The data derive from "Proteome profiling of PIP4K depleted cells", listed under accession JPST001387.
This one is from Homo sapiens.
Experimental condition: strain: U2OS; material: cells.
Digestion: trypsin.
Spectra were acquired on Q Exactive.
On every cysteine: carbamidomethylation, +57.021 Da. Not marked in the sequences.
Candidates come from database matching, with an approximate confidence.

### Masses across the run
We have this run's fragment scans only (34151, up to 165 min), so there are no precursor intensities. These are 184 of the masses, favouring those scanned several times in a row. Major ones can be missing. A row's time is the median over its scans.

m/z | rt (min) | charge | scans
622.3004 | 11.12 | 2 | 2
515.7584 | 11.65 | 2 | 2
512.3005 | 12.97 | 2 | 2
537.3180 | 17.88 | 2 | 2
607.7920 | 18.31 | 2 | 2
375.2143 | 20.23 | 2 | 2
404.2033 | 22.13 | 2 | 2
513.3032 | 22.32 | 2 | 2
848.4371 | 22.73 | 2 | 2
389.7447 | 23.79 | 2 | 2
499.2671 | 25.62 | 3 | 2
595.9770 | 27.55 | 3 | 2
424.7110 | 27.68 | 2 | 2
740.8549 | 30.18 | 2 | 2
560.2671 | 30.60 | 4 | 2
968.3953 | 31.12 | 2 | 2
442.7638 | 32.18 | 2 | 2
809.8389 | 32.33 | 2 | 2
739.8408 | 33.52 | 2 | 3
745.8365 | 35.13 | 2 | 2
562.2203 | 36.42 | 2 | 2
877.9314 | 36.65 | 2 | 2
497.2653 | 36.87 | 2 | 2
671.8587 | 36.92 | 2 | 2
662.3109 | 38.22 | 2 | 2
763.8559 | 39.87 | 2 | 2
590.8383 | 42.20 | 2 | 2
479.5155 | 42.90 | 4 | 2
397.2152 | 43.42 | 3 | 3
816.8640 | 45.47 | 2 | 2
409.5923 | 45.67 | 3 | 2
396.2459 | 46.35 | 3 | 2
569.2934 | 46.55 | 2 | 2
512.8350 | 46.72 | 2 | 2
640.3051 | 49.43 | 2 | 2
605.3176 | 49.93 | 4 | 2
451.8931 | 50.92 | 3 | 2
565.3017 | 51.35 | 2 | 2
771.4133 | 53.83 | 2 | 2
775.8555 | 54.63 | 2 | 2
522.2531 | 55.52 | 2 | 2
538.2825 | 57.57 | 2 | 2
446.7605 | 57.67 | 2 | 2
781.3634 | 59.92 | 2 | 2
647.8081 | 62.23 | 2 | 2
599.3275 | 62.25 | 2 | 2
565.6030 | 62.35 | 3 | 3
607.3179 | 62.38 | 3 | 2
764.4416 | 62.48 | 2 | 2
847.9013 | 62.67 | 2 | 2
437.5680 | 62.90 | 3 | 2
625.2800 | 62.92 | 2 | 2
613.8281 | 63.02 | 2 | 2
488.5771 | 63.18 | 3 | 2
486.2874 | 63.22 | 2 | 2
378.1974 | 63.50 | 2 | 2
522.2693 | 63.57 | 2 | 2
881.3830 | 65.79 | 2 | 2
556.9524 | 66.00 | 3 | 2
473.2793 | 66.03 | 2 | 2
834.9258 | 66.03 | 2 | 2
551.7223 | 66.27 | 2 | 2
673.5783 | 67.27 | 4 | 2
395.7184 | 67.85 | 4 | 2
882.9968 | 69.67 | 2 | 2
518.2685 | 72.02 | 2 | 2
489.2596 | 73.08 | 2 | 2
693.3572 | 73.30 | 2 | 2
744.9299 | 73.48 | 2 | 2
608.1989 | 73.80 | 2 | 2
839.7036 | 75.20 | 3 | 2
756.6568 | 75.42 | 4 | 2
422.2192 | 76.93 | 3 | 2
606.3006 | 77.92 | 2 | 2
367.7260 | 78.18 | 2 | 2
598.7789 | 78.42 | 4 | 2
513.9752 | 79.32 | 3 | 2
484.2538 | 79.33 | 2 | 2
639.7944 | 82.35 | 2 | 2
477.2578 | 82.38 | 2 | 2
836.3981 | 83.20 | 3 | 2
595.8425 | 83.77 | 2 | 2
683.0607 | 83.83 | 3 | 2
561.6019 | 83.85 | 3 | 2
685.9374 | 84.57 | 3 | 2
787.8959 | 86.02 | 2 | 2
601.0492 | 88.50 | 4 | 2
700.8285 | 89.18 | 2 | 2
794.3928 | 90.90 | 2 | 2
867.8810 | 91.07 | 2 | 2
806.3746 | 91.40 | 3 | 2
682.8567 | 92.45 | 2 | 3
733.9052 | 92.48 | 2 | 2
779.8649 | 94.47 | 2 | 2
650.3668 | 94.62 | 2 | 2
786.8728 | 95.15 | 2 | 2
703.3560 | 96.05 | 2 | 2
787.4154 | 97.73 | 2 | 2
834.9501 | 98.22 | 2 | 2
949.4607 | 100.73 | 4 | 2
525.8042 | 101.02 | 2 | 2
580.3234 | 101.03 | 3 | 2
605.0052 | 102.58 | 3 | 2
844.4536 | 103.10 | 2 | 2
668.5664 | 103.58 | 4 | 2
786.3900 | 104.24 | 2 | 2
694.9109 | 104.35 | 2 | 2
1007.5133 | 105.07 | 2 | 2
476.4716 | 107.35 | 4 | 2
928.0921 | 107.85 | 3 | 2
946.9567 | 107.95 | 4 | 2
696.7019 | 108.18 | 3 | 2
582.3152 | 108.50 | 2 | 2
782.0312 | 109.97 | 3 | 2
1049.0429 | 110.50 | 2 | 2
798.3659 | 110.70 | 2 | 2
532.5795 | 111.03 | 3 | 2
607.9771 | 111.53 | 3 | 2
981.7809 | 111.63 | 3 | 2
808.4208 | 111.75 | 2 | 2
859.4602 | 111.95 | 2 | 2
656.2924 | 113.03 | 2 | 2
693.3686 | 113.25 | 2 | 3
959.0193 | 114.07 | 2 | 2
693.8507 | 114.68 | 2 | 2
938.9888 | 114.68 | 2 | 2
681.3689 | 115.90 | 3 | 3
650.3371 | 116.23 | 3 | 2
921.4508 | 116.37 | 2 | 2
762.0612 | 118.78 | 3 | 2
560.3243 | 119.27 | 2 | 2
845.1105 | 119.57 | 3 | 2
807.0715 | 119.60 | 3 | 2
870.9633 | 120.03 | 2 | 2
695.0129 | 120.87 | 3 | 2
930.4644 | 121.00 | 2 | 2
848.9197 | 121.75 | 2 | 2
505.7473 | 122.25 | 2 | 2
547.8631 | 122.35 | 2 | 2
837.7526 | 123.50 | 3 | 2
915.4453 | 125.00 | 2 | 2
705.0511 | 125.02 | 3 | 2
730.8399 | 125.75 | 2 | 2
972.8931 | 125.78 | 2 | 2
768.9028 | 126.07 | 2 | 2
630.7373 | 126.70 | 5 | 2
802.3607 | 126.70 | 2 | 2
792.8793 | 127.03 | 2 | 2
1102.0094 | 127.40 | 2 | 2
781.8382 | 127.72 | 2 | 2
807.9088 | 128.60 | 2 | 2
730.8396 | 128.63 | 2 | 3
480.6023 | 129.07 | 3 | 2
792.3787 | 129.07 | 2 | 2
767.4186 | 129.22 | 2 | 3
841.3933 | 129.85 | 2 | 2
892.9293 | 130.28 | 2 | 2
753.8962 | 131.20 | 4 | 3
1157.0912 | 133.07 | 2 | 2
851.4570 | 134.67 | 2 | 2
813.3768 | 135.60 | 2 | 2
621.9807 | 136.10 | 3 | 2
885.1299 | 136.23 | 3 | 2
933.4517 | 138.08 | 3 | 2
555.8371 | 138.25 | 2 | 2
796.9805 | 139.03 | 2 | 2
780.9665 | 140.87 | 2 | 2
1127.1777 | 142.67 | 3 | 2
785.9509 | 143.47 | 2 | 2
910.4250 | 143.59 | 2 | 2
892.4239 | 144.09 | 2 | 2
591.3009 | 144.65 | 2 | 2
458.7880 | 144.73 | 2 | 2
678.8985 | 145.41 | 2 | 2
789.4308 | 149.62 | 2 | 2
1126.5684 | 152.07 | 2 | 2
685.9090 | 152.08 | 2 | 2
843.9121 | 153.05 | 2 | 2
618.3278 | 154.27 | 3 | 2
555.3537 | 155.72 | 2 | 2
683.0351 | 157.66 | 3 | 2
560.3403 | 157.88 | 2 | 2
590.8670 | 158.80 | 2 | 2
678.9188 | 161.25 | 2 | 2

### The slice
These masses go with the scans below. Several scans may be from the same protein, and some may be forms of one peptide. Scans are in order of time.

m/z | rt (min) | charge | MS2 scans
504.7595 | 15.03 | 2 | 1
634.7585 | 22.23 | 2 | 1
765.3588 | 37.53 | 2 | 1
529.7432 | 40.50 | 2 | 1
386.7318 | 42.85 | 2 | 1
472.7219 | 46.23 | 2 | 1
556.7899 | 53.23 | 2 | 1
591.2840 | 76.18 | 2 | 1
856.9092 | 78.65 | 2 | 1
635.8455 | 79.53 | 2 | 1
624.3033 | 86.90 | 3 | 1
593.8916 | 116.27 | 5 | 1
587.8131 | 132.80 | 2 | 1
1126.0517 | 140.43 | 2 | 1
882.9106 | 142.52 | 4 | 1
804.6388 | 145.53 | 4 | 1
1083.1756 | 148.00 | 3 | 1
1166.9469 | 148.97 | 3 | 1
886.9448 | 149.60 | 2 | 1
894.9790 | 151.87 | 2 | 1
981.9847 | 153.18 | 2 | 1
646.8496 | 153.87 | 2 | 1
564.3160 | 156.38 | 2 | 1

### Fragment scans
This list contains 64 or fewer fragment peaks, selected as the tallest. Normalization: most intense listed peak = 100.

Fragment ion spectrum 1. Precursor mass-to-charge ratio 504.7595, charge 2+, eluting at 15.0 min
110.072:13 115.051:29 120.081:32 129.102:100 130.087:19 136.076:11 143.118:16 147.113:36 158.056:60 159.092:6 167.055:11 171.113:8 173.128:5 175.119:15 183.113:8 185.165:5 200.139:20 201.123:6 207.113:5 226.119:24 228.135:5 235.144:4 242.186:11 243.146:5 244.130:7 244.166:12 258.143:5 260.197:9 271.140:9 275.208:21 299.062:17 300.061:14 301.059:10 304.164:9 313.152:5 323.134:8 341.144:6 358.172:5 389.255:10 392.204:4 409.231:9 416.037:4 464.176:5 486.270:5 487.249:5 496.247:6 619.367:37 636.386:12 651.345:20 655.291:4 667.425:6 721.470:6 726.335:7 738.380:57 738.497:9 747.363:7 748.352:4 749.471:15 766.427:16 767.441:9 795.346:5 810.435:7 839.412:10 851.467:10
Matched peaks: 147.113 = y1+ | 275.208 = y2+ | 651.345 = y5+ | 738.380 = y6+ | 851.467 = y7+ | 158.056 = b1+ | 271.140 = b2+ | 358.172 = b3+ | 129.102 = y1-H2O+ | 130.087 = y1-NH3+ | 486.270 = y4-H2O+ | 487.249 = y4-NH3+ | 244.130 = y4-NH3++ | 341.144 = b3-NH3+ | 243.146 = a2+ | 496.247 = prec-NH3++ | 464.176 = int(SFND) | 120.081 = imm F
Possible identities:
1. (+43.01)-NISFNDKK, fairly confident, 90%

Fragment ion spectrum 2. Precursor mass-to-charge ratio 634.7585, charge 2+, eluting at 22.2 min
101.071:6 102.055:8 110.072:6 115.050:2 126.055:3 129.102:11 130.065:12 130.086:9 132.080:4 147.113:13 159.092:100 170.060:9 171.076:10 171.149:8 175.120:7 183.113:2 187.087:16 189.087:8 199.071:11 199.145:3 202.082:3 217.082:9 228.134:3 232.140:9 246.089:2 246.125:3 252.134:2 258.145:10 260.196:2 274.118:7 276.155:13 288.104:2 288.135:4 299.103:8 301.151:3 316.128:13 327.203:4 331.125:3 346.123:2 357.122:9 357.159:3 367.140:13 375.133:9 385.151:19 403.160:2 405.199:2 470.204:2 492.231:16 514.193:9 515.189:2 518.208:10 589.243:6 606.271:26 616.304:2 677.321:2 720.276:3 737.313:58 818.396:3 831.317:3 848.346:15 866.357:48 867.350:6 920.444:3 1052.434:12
Matched peaks: 147.113 = y1+ | 276.155 = y2+ | 405.199 = y3+ | 492.231 = y4+ | 606.271 = y5+ | 737.313 = y6+ | 866.357 = y7+ | 1052.434 = y8+ | 217.082 = b2+ | 403.160 = b3+ | 129.102 = y1-H2O+ | 130.086 = y1-NH3+ | 258.145 = y2-H2O+ | 589.243 = y5-NH3+ | 848.346 = y7-H2O+ | 518.208 = y8-NH3++ | 199.071 = b2-H2O+ | 385.151 = b3-H2O+ | 514.193 = b4-H2O+ | 102.055 = a1+ | 189.087 = a2+ | 202.082 = int(NS) | 246.089 = int(MN) | 246.125 = int(SW-CO) | 274.118 = int(SW) | 288.135 = int(WE-CO) | 316.128 = int(WE) | 331.125 = int(NSE) | 346.123 = int(SEE) | 357.122 = int(EMN-H2O) | 375.133 = int(EMN) | 159.092 = imm W
Possible identities:
1. ESWEMNSEEK, confident, 99%

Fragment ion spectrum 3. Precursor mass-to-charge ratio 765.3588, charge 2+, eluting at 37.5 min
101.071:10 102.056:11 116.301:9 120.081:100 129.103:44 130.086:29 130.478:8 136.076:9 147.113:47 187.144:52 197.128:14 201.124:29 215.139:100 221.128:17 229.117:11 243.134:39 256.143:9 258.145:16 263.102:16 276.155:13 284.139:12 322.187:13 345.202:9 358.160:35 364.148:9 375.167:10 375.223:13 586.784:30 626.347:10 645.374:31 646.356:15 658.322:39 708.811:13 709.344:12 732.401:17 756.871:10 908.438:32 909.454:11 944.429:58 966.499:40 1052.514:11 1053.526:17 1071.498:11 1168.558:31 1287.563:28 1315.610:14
Matched peaks: 147.113 = y1+ | 276.155 = y2+ | 375.223 = y3+ | 646.356 = y5+ | 908.438 = y7+ | 1071.498 = y8+ | 586.784 = y9++ | 1287.563 = y10+ | 708.811 = y11++ | 243.134 = b2+ | 358.160 = b3+ | 129.103 = y1-H2O+ | 130.086 = y1-NH3+ | 258.145 = y2-H2O+ | 215.139 = a2+ | 201.124 = int(VE-CO) | 229.117 = int(VE) | 263.102 = int(FD) | 102.056 = imm E | 120.081 = imm F | 136.076 = imm Y
Possible identities:
1. LEDTYFDRDVEK, confident, 99%

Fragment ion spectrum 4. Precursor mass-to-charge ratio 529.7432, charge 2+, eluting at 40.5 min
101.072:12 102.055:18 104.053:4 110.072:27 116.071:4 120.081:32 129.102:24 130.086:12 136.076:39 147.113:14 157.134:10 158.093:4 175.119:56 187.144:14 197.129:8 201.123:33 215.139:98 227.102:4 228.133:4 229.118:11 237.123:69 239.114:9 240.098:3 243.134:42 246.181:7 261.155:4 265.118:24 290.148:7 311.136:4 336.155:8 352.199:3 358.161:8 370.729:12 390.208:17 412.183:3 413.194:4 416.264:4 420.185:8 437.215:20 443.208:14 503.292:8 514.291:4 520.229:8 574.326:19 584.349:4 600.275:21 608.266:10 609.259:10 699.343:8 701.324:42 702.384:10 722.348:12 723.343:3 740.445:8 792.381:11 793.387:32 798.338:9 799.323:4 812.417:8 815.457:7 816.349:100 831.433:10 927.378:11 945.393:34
Relative to scan 3, the neutral mass is about 471.23 Da lighter. Shared peaks include scan 3's b2+ and b3+. Moved by the same mass: that scan's y5+ to 175.119 (y1+ here), y7+ to 437.215 (y3+ here), y8+ to 600.275 (y4+ here), y10+ to 816.349 (y6+ here).
Matched peaks: 175.119 = y1+ | 290.148 = y2+ | 437.215 = y3+ | 600.275 = y4+ | 701.324 = y5+ | 816.349 = y6+ | 945.393 = y7+ | 243.134 = b2+ | 358.161 = b3+ | 158.093 = y1-NH3+ | 420.185 = y3-NH3+ | 798.338 = y6-H2O+ | 799.323 = y6-NH3+ | 927.378 = y7-H2O+ | 215.139 = a2+ | 237.123 = int(TY-CO) | 265.118 = int(TY) | 412.183 = int(TYF) | 102.055 = imm E | 120.081 = imm F | 136.076 = imm Y
Possible identities:
1. LEDTYFDR, confident, 99%
Further peaks fit a co-eluting peptide: DLEQAISQR, charge 2, m/z 530.27; its peaks: 229.118 = b2+ | 390.208 = y3+ | 503.292 = y4+ | 574.326 = y5+ | 702.384 = y6+ | 831.433 = y7+

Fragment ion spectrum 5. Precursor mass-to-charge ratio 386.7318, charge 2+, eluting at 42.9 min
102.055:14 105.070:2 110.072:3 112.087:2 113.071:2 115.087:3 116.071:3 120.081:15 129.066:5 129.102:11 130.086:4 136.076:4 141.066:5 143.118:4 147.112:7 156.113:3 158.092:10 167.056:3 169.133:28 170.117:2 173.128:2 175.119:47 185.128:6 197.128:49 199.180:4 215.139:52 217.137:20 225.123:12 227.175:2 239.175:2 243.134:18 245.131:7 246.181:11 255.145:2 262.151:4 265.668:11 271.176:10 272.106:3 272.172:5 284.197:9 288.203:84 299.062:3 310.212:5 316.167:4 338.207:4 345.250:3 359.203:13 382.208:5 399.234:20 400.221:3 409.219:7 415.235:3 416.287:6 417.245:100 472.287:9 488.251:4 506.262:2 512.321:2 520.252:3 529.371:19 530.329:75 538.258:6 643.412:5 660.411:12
Matched peaks: 147.112 = y1+ | 246.181 = y2+ | 417.245 = y4+ | 530.329 = y5+ | 265.668 = y5++ | 643.412 = y6+ | 243.134 = b2+ | 129.102 = y1-H2O+ | 130.086 = y1-NH3+ | 399.234 = y4-H2O+ | 400.221 = y4-NH3+ | 225.123 = b2-H2O+ | 338.207 = b3-H2O+ | 102.055 = a1+ | 215.139 = a2+ | 284.197 = int(LLG)
Possible identities:
1. ELLGNVK, fairly confident, 95%
Further peaks fit a co-eluting peptide: LMLAVVK, charge 2, m/z 387.25; its peaks: 245.131 = b2+ | 345.250 = y3+ | 416.287 = y4+ | 529.371 = y5+ | 660.411 = y6+

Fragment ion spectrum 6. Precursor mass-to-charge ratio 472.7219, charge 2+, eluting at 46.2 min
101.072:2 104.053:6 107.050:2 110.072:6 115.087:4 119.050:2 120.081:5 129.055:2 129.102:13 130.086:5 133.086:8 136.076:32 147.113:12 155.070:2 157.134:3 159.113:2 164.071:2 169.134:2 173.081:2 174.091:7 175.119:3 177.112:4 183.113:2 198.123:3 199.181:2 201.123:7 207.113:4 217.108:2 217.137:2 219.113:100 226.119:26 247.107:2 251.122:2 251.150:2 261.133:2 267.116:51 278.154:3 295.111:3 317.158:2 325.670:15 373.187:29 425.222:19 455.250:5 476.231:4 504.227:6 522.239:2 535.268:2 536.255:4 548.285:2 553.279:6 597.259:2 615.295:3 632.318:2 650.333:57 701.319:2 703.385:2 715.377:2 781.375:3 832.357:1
Matched peaks: 147.113 = y1+ | 278.154 = y2+ | 425.222 = y3+ | 553.279 = y4+ | 650.333 = y5+ | 325.670 = y5++ | 781.375 = y6+ | 295.111 = b2+ | 129.102 = y1-H2O+ | 130.086 = y1-NH3+ | 535.268 = y4-H2O+ | 536.255 = y4-NH3+ | 317.158 = y5-NH3++ | 267.116 = a2+ | 198.123 = int(PQ-CO) | 226.119 = int(PQ) | 373.187 = int(PQF) | 504.227 = int(MPQF) | 101.072 = imm Q | 104.053 = imm M | 120.081 = imm F | 136.076 = imm Y
Possible identities:
1. YMPQFMK, confident, 99%

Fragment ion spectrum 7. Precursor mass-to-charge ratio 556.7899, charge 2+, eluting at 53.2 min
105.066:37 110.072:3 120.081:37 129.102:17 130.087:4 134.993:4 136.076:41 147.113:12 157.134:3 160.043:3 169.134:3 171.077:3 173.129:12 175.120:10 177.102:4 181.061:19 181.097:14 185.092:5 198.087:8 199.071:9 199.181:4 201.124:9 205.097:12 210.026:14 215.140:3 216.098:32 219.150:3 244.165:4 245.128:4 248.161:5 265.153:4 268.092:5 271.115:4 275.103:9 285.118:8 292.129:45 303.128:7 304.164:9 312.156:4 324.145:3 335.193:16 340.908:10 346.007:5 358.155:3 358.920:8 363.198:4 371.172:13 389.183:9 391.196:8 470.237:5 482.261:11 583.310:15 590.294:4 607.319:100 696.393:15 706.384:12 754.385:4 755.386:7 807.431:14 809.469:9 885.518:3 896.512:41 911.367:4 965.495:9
Matched peaks: 175.120 = y1+ | 363.198 = y3+ | 607.319 = y5+ | 304.164 = y5++ | 706.384 = y6+ | 807.431 = y7+ | 965.495 = y9+ | 205.097 = b2+ | 245.128 = y2-NH3+ | 590.294 = y5-NH3+ | 389.183 = b4-H2O+ | 177.102 = a2+ | 120.081 = imm F
Possible identities:
1. FGTTVPFTSR, confident, 99%
Further peaks fit a co-eluting peptide: SQSLLTFSTK, charge 2, m/z 556.30; its peaks: 147.113 = y1+ | 216.098 = b2+ | 248.161 = y2+ | 303.128 = b3+ | 335.193 = y3+ | 482.261 = y4+ | 583.310 = y5+ | 696.393 = y6+ | 896.512 = y8+

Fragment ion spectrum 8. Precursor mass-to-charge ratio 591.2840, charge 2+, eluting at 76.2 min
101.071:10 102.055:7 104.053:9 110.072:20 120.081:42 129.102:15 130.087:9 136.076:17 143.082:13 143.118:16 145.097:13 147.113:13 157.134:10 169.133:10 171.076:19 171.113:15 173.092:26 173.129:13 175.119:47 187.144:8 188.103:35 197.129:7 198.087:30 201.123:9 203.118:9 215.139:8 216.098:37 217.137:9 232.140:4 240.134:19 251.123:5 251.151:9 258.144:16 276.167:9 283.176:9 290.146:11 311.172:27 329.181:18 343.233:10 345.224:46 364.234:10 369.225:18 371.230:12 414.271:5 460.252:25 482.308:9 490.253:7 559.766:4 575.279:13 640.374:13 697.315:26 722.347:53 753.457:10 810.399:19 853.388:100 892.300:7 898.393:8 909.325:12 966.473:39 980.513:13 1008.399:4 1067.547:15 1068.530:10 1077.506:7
Matched peaks: 175.119 = y1+ | 232.140 = y2+ | 345.224 = y3+ | 460.252 = y4+ | 575.279 = y5+ | 722.347 = y6+ | 853.388 = y7+ | 966.473 = y8+ | 216.098 = b2+ | 329.181 = b3+ | 198.087 = b2-H2O+ | 311.172 = b3-H2O+ | 188.103 = a2+ | 143.118 = int(IG-CO) | 171.113 = int(IG) | 187.144 = int(TI-CO) | 197.129 = int(TI-H2O) | 215.139 = int(TI) | 104.053 = imm M | 120.081 = imm F
Possible identities:
1. NTIMFDDIGR, confident, 99%
Further peaks fit a co-eluting peptide: ISGLIYEETR, charge 2, m/z 590.81; its peaks: 201.123 = b2+ | 258.144 = b3+ | 276.167 = y2+ | 371.230 = b4+ | 697.315 = y5+ | 810.399 = y6+

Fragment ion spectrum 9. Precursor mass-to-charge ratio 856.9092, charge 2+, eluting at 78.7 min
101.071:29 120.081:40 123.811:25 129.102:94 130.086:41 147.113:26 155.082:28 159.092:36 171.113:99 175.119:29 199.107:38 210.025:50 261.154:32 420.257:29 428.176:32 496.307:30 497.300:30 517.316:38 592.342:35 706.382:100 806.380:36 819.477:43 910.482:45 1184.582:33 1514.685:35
Matched peaks: 147.113 = y1+ | 592.342 = y5+ | 706.382 = y6+ | 819.477 = y7+ | 1184.582 = y10+ | 1514.685 = y13+ | 806.380 = y14++ | 199.107 = b2+ | 129.102 = y1-H2O+ | 130.086 = y1-NH3+ | 171.113 = a2+ | 428.176 = int(PSQD) | 101.071 = imm Q | 120.081 = imm F
Possible identities:
1. TPSQDSDYINANFIK, confident, 99%

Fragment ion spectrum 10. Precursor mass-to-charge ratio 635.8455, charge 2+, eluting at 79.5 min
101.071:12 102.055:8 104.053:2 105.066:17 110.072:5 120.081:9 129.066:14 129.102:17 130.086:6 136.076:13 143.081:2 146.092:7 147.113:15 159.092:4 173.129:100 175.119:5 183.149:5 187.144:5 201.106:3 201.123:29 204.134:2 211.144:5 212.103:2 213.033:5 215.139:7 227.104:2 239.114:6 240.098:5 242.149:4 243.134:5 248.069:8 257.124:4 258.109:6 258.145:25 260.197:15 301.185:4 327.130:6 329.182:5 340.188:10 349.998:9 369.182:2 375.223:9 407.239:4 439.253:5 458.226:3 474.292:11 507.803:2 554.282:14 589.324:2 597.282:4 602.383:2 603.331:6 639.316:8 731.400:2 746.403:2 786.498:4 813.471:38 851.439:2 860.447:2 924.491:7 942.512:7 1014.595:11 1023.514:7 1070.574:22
Matched peaks: 147.113 = y1+ | 260.197 = y2+ | 375.223 = y3+ | 474.292 = y4+ | 603.331 = y5+ | 813.471 = y7+ | 407.239 = y7++ | 942.512 = y8+ | 1070.574 = y10+ | 201.123 = b2+ | 258.145 = b3+ | 329.182 = b4+ | 458.226 = b5+ | 129.102 = y1-H2O+ | 130.086 = y1-NH3+ | 173.129 = a2+ | 301.185 = a4+ | 101.071 = int(GA-CO) | 129.066 = int(GA) | 183.149 = int(PL-CO) | 211.144 = int(PL) | 215.139 = int(LE-CO) | 227.104 = int(EP) | 240.098 = int(GAE-H2O) | 242.149 = int(LGA) | 243.134 = int(LE) | 258.109 = int(GAE) | 340.188 = int(EPL) | 439.253 = int(PLEV) | 554.282 = int(PLEVD) | 102.055 = imm E
Possible identities:
1. SLGAEPLEVDLK, confident, 99%

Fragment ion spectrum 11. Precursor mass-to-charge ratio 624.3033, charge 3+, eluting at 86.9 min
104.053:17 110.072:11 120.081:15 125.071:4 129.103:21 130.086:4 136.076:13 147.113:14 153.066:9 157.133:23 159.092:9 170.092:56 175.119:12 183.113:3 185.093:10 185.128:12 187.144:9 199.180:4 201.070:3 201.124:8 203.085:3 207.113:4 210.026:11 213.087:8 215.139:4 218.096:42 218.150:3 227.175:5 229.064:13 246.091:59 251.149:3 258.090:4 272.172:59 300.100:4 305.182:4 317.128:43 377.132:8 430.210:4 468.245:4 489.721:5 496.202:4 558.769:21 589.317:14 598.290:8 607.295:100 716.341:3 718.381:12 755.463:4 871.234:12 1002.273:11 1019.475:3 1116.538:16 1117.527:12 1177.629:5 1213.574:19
Matched peaks: 147.113 = y1+ | 218.150 = y2+ | 305.182 = y3+ | 468.245 = y4+ | 718.381 = y6+ | 1019.475 = y9+ | 1116.538 = y10+ | 558.769 = y10++ | 1213.574 = y11+ | 607.295 = y11++ | 246.091 = b2+ | 317.128 = b3+ | 430.210 = b4+ | 129.103 = y1-H2O+ | 130.086 = y1-NH3+ | 201.124 = y2-NH3+ | 598.290 = y11-H2O++ | 229.064 = b2-NH3+ | 300.100 = b3-NH3+ | 218.096 = a2+ | 157.133 = int(AI-CO) | 185.093 = int(DP-CO) | 185.128 = int(AI) | 199.180 = int(IL-CO) | 203.085 = int(MA) | 213.087 = int(DP) | 227.175 = int(IL) | 251.149 = int(HL) | 496.202 = int(PPDAD) | 104.053 = imm M | 110.072 = imm H | 136.076 = imm Y
Possible identities:
1. NMAILDPPDADHLYSAK, confident, 99%

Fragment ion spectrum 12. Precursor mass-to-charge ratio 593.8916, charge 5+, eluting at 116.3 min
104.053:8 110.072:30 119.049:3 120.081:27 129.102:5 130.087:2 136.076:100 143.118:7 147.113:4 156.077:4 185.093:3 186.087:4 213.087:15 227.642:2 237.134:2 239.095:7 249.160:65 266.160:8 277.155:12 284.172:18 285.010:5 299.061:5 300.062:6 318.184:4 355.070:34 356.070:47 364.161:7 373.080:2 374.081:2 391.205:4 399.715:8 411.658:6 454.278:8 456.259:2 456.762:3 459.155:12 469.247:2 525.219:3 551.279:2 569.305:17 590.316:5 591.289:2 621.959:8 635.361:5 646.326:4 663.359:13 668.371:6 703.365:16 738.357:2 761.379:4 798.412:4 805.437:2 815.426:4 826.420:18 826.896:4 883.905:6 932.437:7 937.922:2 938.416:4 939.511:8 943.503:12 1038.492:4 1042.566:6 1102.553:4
Matched peaks: 147.113 = y1+ | 284.172 = y2+ | 454.278 = y4+ | 227.642 = y4++ | 569.305 = y5+ | 668.371 = y6+ | 943.503 = y9+ | 1042.566 = y10+ | 590.316 = y11++ | 703.365 = y13++ | 469.247 = y13+++ | 883.905 = y16++ | 932.437 = y17++ | 621.959 = y17+++ | 277.155 = b2+ | 826.420 = b8+ | 939.511 = b9+ | 1102.553 = b10+ | 129.102 = y1-H2O+ | 130.087 = y1-NH3+ | 266.160 = y2-H2O+ | 798.412 = y7-NH3+ | 399.715 = y7-NH3++ | 646.326 = y12-NH3++ | 249.160 = a2+ | 185.093 = int(PD-CO) | 186.087 = int(AN) | 213.087 = int(PD) | 237.134 = int(HV) | 318.184 = int(AFV) | 364.161 = int(PEH) | 459.155 = int(PDMD) | 591.289 = int(PEHVGA) | 104.053 = imm M | 110.072 = imm H | 120.081 = imm F | 136.076 = imm Y
Possible identities:
1. YIANLGHGLYPDMDPEHVGAFVDAVHK, confident, 99%

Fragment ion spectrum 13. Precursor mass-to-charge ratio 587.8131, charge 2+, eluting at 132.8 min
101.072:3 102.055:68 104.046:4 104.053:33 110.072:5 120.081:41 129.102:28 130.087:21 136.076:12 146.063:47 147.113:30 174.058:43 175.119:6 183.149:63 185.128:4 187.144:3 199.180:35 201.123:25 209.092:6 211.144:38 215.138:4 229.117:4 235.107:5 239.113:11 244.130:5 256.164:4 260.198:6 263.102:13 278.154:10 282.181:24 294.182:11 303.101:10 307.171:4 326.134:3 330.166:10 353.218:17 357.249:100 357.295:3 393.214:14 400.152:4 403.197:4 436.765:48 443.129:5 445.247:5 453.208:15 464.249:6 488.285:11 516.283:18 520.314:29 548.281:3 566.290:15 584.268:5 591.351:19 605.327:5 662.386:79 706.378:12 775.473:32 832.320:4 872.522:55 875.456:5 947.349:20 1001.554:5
Matched peaks: 147.113 = y1+ | 260.198 = y2+ | 357.249 = y3+ | 520.314 = y4+ | 591.351 = y5+ | 662.386 = y6+ | 775.473 = y7+ | 872.522 = y8+ | 436.765 = y8++ | 1001.554 = y9+ | 174.058 = b1+ | 303.101 = b2+ | 400.152 = b3+ | 584.268 = b5+ | 129.102 = y1-H2O+ | 130.087 = y1-NH3+ | 146.063 = a1+ | 183.149 = int(PL-CO) | 185.128 = int(LA) | 211.144 = int(PL) | 235.107 = int(AY) | 256.164 = int(LAA) | 282.181 = int(PLA) | 353.218 = int(PLAA) | 403.197 = int(AAYP) | 445.247 = int(AYPL) | 516.283 = int(PLAAY) | 102.055 = imm E | 104.053 = imm M | 136.076 = imm Y
Possible identities:
1. (+42.01)-MEPLAAYPLK, confident, 99%

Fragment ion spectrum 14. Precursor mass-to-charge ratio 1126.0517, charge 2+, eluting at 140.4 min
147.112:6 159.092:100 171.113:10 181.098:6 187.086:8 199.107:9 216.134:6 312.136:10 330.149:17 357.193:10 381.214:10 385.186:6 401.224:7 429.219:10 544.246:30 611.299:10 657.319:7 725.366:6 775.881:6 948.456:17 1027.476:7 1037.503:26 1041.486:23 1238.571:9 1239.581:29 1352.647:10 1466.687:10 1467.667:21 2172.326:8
Matched peaks: 147.112 = y1+ | 381.214 = y3+ | 611.299 = y5+ | 1037.503 = y9+ | 1238.571 = y11+ | 1466.687 = y13+ | 171.113 = b2+ | 357.193 = b3+ | 181.098 = int(PT-H2O) | 199.107 = int(PT) | 312.136 = int(PTM-H2O) | 330.149 = int(PTM) | 385.186 = int(WPT) | 159.092 = imm W
Possible identities:
1. AVWPTMVDINSPESLTEAYK, fairly confident, 90%

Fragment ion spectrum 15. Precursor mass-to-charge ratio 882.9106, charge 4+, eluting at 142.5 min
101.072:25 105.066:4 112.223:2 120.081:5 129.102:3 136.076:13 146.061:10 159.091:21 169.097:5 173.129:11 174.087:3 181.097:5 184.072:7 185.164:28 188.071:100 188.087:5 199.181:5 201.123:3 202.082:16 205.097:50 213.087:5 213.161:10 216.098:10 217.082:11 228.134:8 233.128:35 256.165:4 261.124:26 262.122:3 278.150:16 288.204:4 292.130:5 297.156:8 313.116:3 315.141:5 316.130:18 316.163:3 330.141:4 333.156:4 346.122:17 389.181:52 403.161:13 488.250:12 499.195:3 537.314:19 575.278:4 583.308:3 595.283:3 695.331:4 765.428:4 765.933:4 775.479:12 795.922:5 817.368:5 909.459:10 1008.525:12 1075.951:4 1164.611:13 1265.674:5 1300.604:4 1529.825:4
Matched peaks: nothing assigned
Possible identities: unidentified

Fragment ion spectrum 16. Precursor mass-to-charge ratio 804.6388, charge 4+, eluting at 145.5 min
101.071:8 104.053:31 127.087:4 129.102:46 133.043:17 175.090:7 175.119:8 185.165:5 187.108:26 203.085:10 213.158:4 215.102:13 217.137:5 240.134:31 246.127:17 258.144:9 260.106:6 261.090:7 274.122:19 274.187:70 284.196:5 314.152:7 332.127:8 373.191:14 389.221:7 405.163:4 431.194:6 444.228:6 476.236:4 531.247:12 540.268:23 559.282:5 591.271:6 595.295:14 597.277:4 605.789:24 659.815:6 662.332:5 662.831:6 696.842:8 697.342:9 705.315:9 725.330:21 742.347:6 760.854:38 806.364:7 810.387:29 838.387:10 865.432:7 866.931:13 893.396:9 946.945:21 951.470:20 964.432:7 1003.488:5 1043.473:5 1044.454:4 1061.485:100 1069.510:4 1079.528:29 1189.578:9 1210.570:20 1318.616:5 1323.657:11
Matched peaks: 175.119 = y1+ | 274.187 = y2+ | 591.271 = y5+ | 705.315 = y6+ | 806.364 = y7+ | 893.396 = y8+ | 964.432 = y9+ | 1061.485 = y10+ | 531.247 = y10++ | 1189.578 = y11+ | 595.295 = y11++ | 1318.616 = y12+ | 659.815 = y12++ | 725.330 = y13++ | 760.854 = y14++ | 810.387 = y15++ | 866.931 = y16++ | 946.945 = y17++ | 1003.488 = y18++ | 215.102 = b2+ | 838.387 = b7+ | 951.470 = b8+ | 476.236 = b8++ | 1079.528 = b9+ | 540.268 = b9++ | 1210.570 = b10+ | 605.789 = b10++ | 1323.657 = b11+ | 662.332 = b11++ | 742.347 = b12++ | 1043.473 = y10-H2O+ | 1044.454 = y10-NH3+ | 597.277 = b10-NH3++ | 1069.510 = b18-NH3++ | 187.108 = a2+ | 175.090 = int(AM-CO) | 185.165 = int(LV-CO) | 203.085 = int(AM) | 213.158 = int(LV) | 240.134 = int(EK-H2O) | 246.127 = int(LC-CO) | 258.144 = int(EK) | 260.106 = int(MQ) | 261.090 = int(ME) | 274.122 = int(LC) | 284.196 = int(LVA) | 332.127 = int(AME) | 373.191 = int(LQM) | 405.163 = int(MLC) | 431.194 = int(VAME) | 444.228 = int(CLVA) | 101.071 = imm Q | 104.053 = imm M | 133.043 = imm C(cam) | 662.831 = b11++ iso1
Possible identities:
1. DVMQNHLLQMLCLVAMEKPASTNSDDVR, confident, 99%

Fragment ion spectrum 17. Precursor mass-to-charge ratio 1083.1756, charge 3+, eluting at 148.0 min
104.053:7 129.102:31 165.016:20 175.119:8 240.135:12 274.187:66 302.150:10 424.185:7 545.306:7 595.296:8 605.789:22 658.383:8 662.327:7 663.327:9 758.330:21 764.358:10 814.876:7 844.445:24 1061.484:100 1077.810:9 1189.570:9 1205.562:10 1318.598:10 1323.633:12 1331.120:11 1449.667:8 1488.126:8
Relative to scan 16, this peptide measures about 31.98 Da heavier. Shared peaks include scan 16's y1+, y2+, y10+, y11+, y11++ and y12+. Moved by the same mass, divided by the ion's charge: scan 16's b12++ to 758.330.
Matched peaks: 175.119 = y1+ | 274.187 = y2+ | 1061.484 = y10+ | 1189.570 = y11+ | 595.296 = y11++ | 1318.598 = y12+ | 1449.667 = y13+ | 758.330 = b12++ | 814.876 = b13++ | 302.150 = int(VAM) | 104.053 = imm M
Possible identities:
1. DVM(+15.99)QNHLLQM(+15.99)LCLVAMEKPASTNSDDVR, leaning, 75%
2. DVMQNHLLQM(+15.99)LCLVAM(+15.99)EKPASTNSDDVR, doubtful, 10%

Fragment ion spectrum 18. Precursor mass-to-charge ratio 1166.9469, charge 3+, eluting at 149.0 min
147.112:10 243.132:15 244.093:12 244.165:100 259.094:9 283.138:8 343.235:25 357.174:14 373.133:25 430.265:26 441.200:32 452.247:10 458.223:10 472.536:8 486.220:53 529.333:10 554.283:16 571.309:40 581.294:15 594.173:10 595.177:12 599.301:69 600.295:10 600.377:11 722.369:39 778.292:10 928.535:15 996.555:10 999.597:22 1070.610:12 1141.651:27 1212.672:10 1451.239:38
Matched peaks: 147.112 = y1+ | 244.165 = y2+ | 343.235 = y3+ | 430.265 = y4+ | 529.333 = y5+ | 600.377 = y6+ | 928.535 = y9+ | 999.597 = y10+ | 1070.610 = y11+ | 1141.651 = y12+ | 1212.672 = y13+ | 244.093 = b3+ | 373.133 = b4+ | 486.220 = b5+ | 599.301 = b6+ | 581.294 = b6-H2O+ | 458.223 = a5+ | 571.309 = a6+ | 243.132 = int(EL) | 259.094 = int(EE) | 283.138 = int(PAN) | 357.174 = int(NLE)
Possible identities:
1. GGEELLPPESTPIPANLSQNLEAAAATQVAVSVPK, fairly confident, 90%

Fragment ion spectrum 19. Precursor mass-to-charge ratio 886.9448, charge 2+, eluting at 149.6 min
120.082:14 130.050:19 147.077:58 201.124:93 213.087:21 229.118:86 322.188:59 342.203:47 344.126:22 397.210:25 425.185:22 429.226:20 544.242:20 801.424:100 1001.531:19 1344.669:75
Matched peaks: 322.188 = y2+ | 801.424 = y7+ | 1344.669 = y12+ | 229.118 = b2+ | 342.203 = b3+ | 201.124 = a2+ | 213.087 = int(PD) | 344.126 = int(PDM) | 544.242 = int(PDMIS) | 120.082 = imm F
Possible identities:
1. DILSPDMISPPLGDFR, fairly confident, 90%

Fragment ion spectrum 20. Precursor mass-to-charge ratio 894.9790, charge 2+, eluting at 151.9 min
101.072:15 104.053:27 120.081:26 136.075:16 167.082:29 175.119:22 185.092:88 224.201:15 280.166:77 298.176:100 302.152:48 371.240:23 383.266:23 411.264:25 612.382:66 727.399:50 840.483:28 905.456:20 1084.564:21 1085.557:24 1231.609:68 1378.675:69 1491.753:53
Matched peaks: 175.119 = y1+ | 371.240 = y3+ | 612.382 = y6+ | 727.399 = y7+ | 840.483 = y8+ | 1084.564 = y10+ | 1231.609 = y11+ | 1378.675 = y12+ | 185.092 = b2+ | 298.176 = b3+ | 411.264 = b4+ | 167.082 = b2-H2O+ | 280.166 = b3-H2O+ | 383.266 = a4+ | 120.081 = imm F | 1085.557 = y10+ iso1
Possible identities:
1. PSIIFFDEIDGLAPVR, confident, 99%

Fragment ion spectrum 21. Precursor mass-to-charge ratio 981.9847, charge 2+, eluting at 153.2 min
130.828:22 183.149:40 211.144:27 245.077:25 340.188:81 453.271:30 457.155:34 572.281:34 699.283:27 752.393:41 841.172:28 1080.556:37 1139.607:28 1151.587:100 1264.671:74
Matched peaks: 752.393 = y6+ | 1080.556 = y9+ | 1151.587 = y10+ | 1264.671 = y11+ | 245.077 = b2+ | 457.155 = b4+ | 699.283 = b6+ | 183.149 = int(PL-CO) | 211.144 = int(PL) | 340.188 = int(PLE) | 453.271 = int(PLEL)
Possible identities:
1. DEDPLELANTLYNNTIK, fairly confident, 90%

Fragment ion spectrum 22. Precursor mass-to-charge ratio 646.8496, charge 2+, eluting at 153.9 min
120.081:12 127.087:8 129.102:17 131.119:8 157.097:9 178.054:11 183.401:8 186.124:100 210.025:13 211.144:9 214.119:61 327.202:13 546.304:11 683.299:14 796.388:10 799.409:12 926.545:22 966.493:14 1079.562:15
Matched peaks: 683.299 = y5+ | 796.388 = y6+ | 966.493 = y8+ | 1079.562 = y9+ | 214.119 = b2+ | 327.202 = b3+ | 129.102 = y1-H2O+ | 186.124 = a2+ | 120.081 = imm F
Possible identities:
1. NVIAVLEEFMK, fairly confident, 90%

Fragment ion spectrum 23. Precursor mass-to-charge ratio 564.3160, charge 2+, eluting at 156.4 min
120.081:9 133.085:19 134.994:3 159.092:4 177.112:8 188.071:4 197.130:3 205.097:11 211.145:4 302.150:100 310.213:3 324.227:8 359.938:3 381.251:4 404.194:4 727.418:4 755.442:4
Matched peaks: 205.097 = y1+ | 302.150 = y2+ | 197.130 = b2+ | 310.213 = b3+ | 755.442 = b8+ | 211.145 = int(PL) | 324.227 = int(PLI) | 381.251 = int(PLIG) | 120.081 = imm F | 159.092 = imm W
Possible identities:
1. VPLIGFAGAPW, confident, 99%

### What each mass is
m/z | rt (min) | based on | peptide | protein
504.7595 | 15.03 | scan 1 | (+43.01)-NISFNDKK | MSN (or a close relative)
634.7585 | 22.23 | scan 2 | ESWEMNSEEK | FKBP4
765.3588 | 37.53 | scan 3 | LEDTYFDRDVEK | HMGCS1
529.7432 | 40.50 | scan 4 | LEDTYFDR | HMGCS1
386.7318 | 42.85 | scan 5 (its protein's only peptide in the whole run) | ELLGNVK | USP29 (or a close relative) (rests on one peptide)
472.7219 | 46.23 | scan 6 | YMPQFMK | REXO2
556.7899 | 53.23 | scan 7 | FGTTVPFTSR | PALS2
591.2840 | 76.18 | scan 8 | NTIMFDDIGR | UBLCP1
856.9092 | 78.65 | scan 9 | TPSQDSDYINANFIK | PTPN12
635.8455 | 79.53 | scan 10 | SLGAEPLEVDLK | NNT
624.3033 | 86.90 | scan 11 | NMAILDPPDADHLYSAK | CCAR1
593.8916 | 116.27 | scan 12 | YIANLGHGLYPDMDPEHVGAFVDAVHK | UROD
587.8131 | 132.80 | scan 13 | (+42.01)-MEPLAAYPLK | GPX8
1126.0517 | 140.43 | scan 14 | AVWPTMVDINSPESLTEAYK | ACOX1
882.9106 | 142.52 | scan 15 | unknown | -
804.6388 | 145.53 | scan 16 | DVMQNHLLQMLCLVAMEKPASTNSDDVR | G6PD
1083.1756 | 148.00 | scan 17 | DVM(+15.99)QNHLLQM(+15.99)LCLVAMEKPASTNSDDVR (site uncertain) | G6PD
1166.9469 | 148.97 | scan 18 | GGEELLPPESTPIPANLSQNLEAAAATQVAVSVPK | EIF4G1
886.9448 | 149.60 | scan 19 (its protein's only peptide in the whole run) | DILSPDMISPPLGDFR | CDC42EP3 (rests on one peptide)
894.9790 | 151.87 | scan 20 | PSIIFFDEIDGLAPVR | ATAD2 (or a close relative)
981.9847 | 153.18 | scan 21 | DEDPLELANTLYNNTIK | TATDN1
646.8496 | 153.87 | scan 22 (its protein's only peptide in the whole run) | NVIAVLEEFMK | C17orf75 (rests on one peptide)
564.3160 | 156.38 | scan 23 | VPLIGFAGAPW | UROD

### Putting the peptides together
- Scans 3 and 4: 2 peptides of Hydroxymethylglutaryl-CoA synthase, cytoplasmic (HMGCS1, Q01581). These scans cover residues 306-317 of its 520 residues.
- Scans 12 and 23: 2 peptides of Uroporphyrinogen decarboxylase (UROD, P06132). These scans cover residues 149-159 and 333-359 of its 367 residues.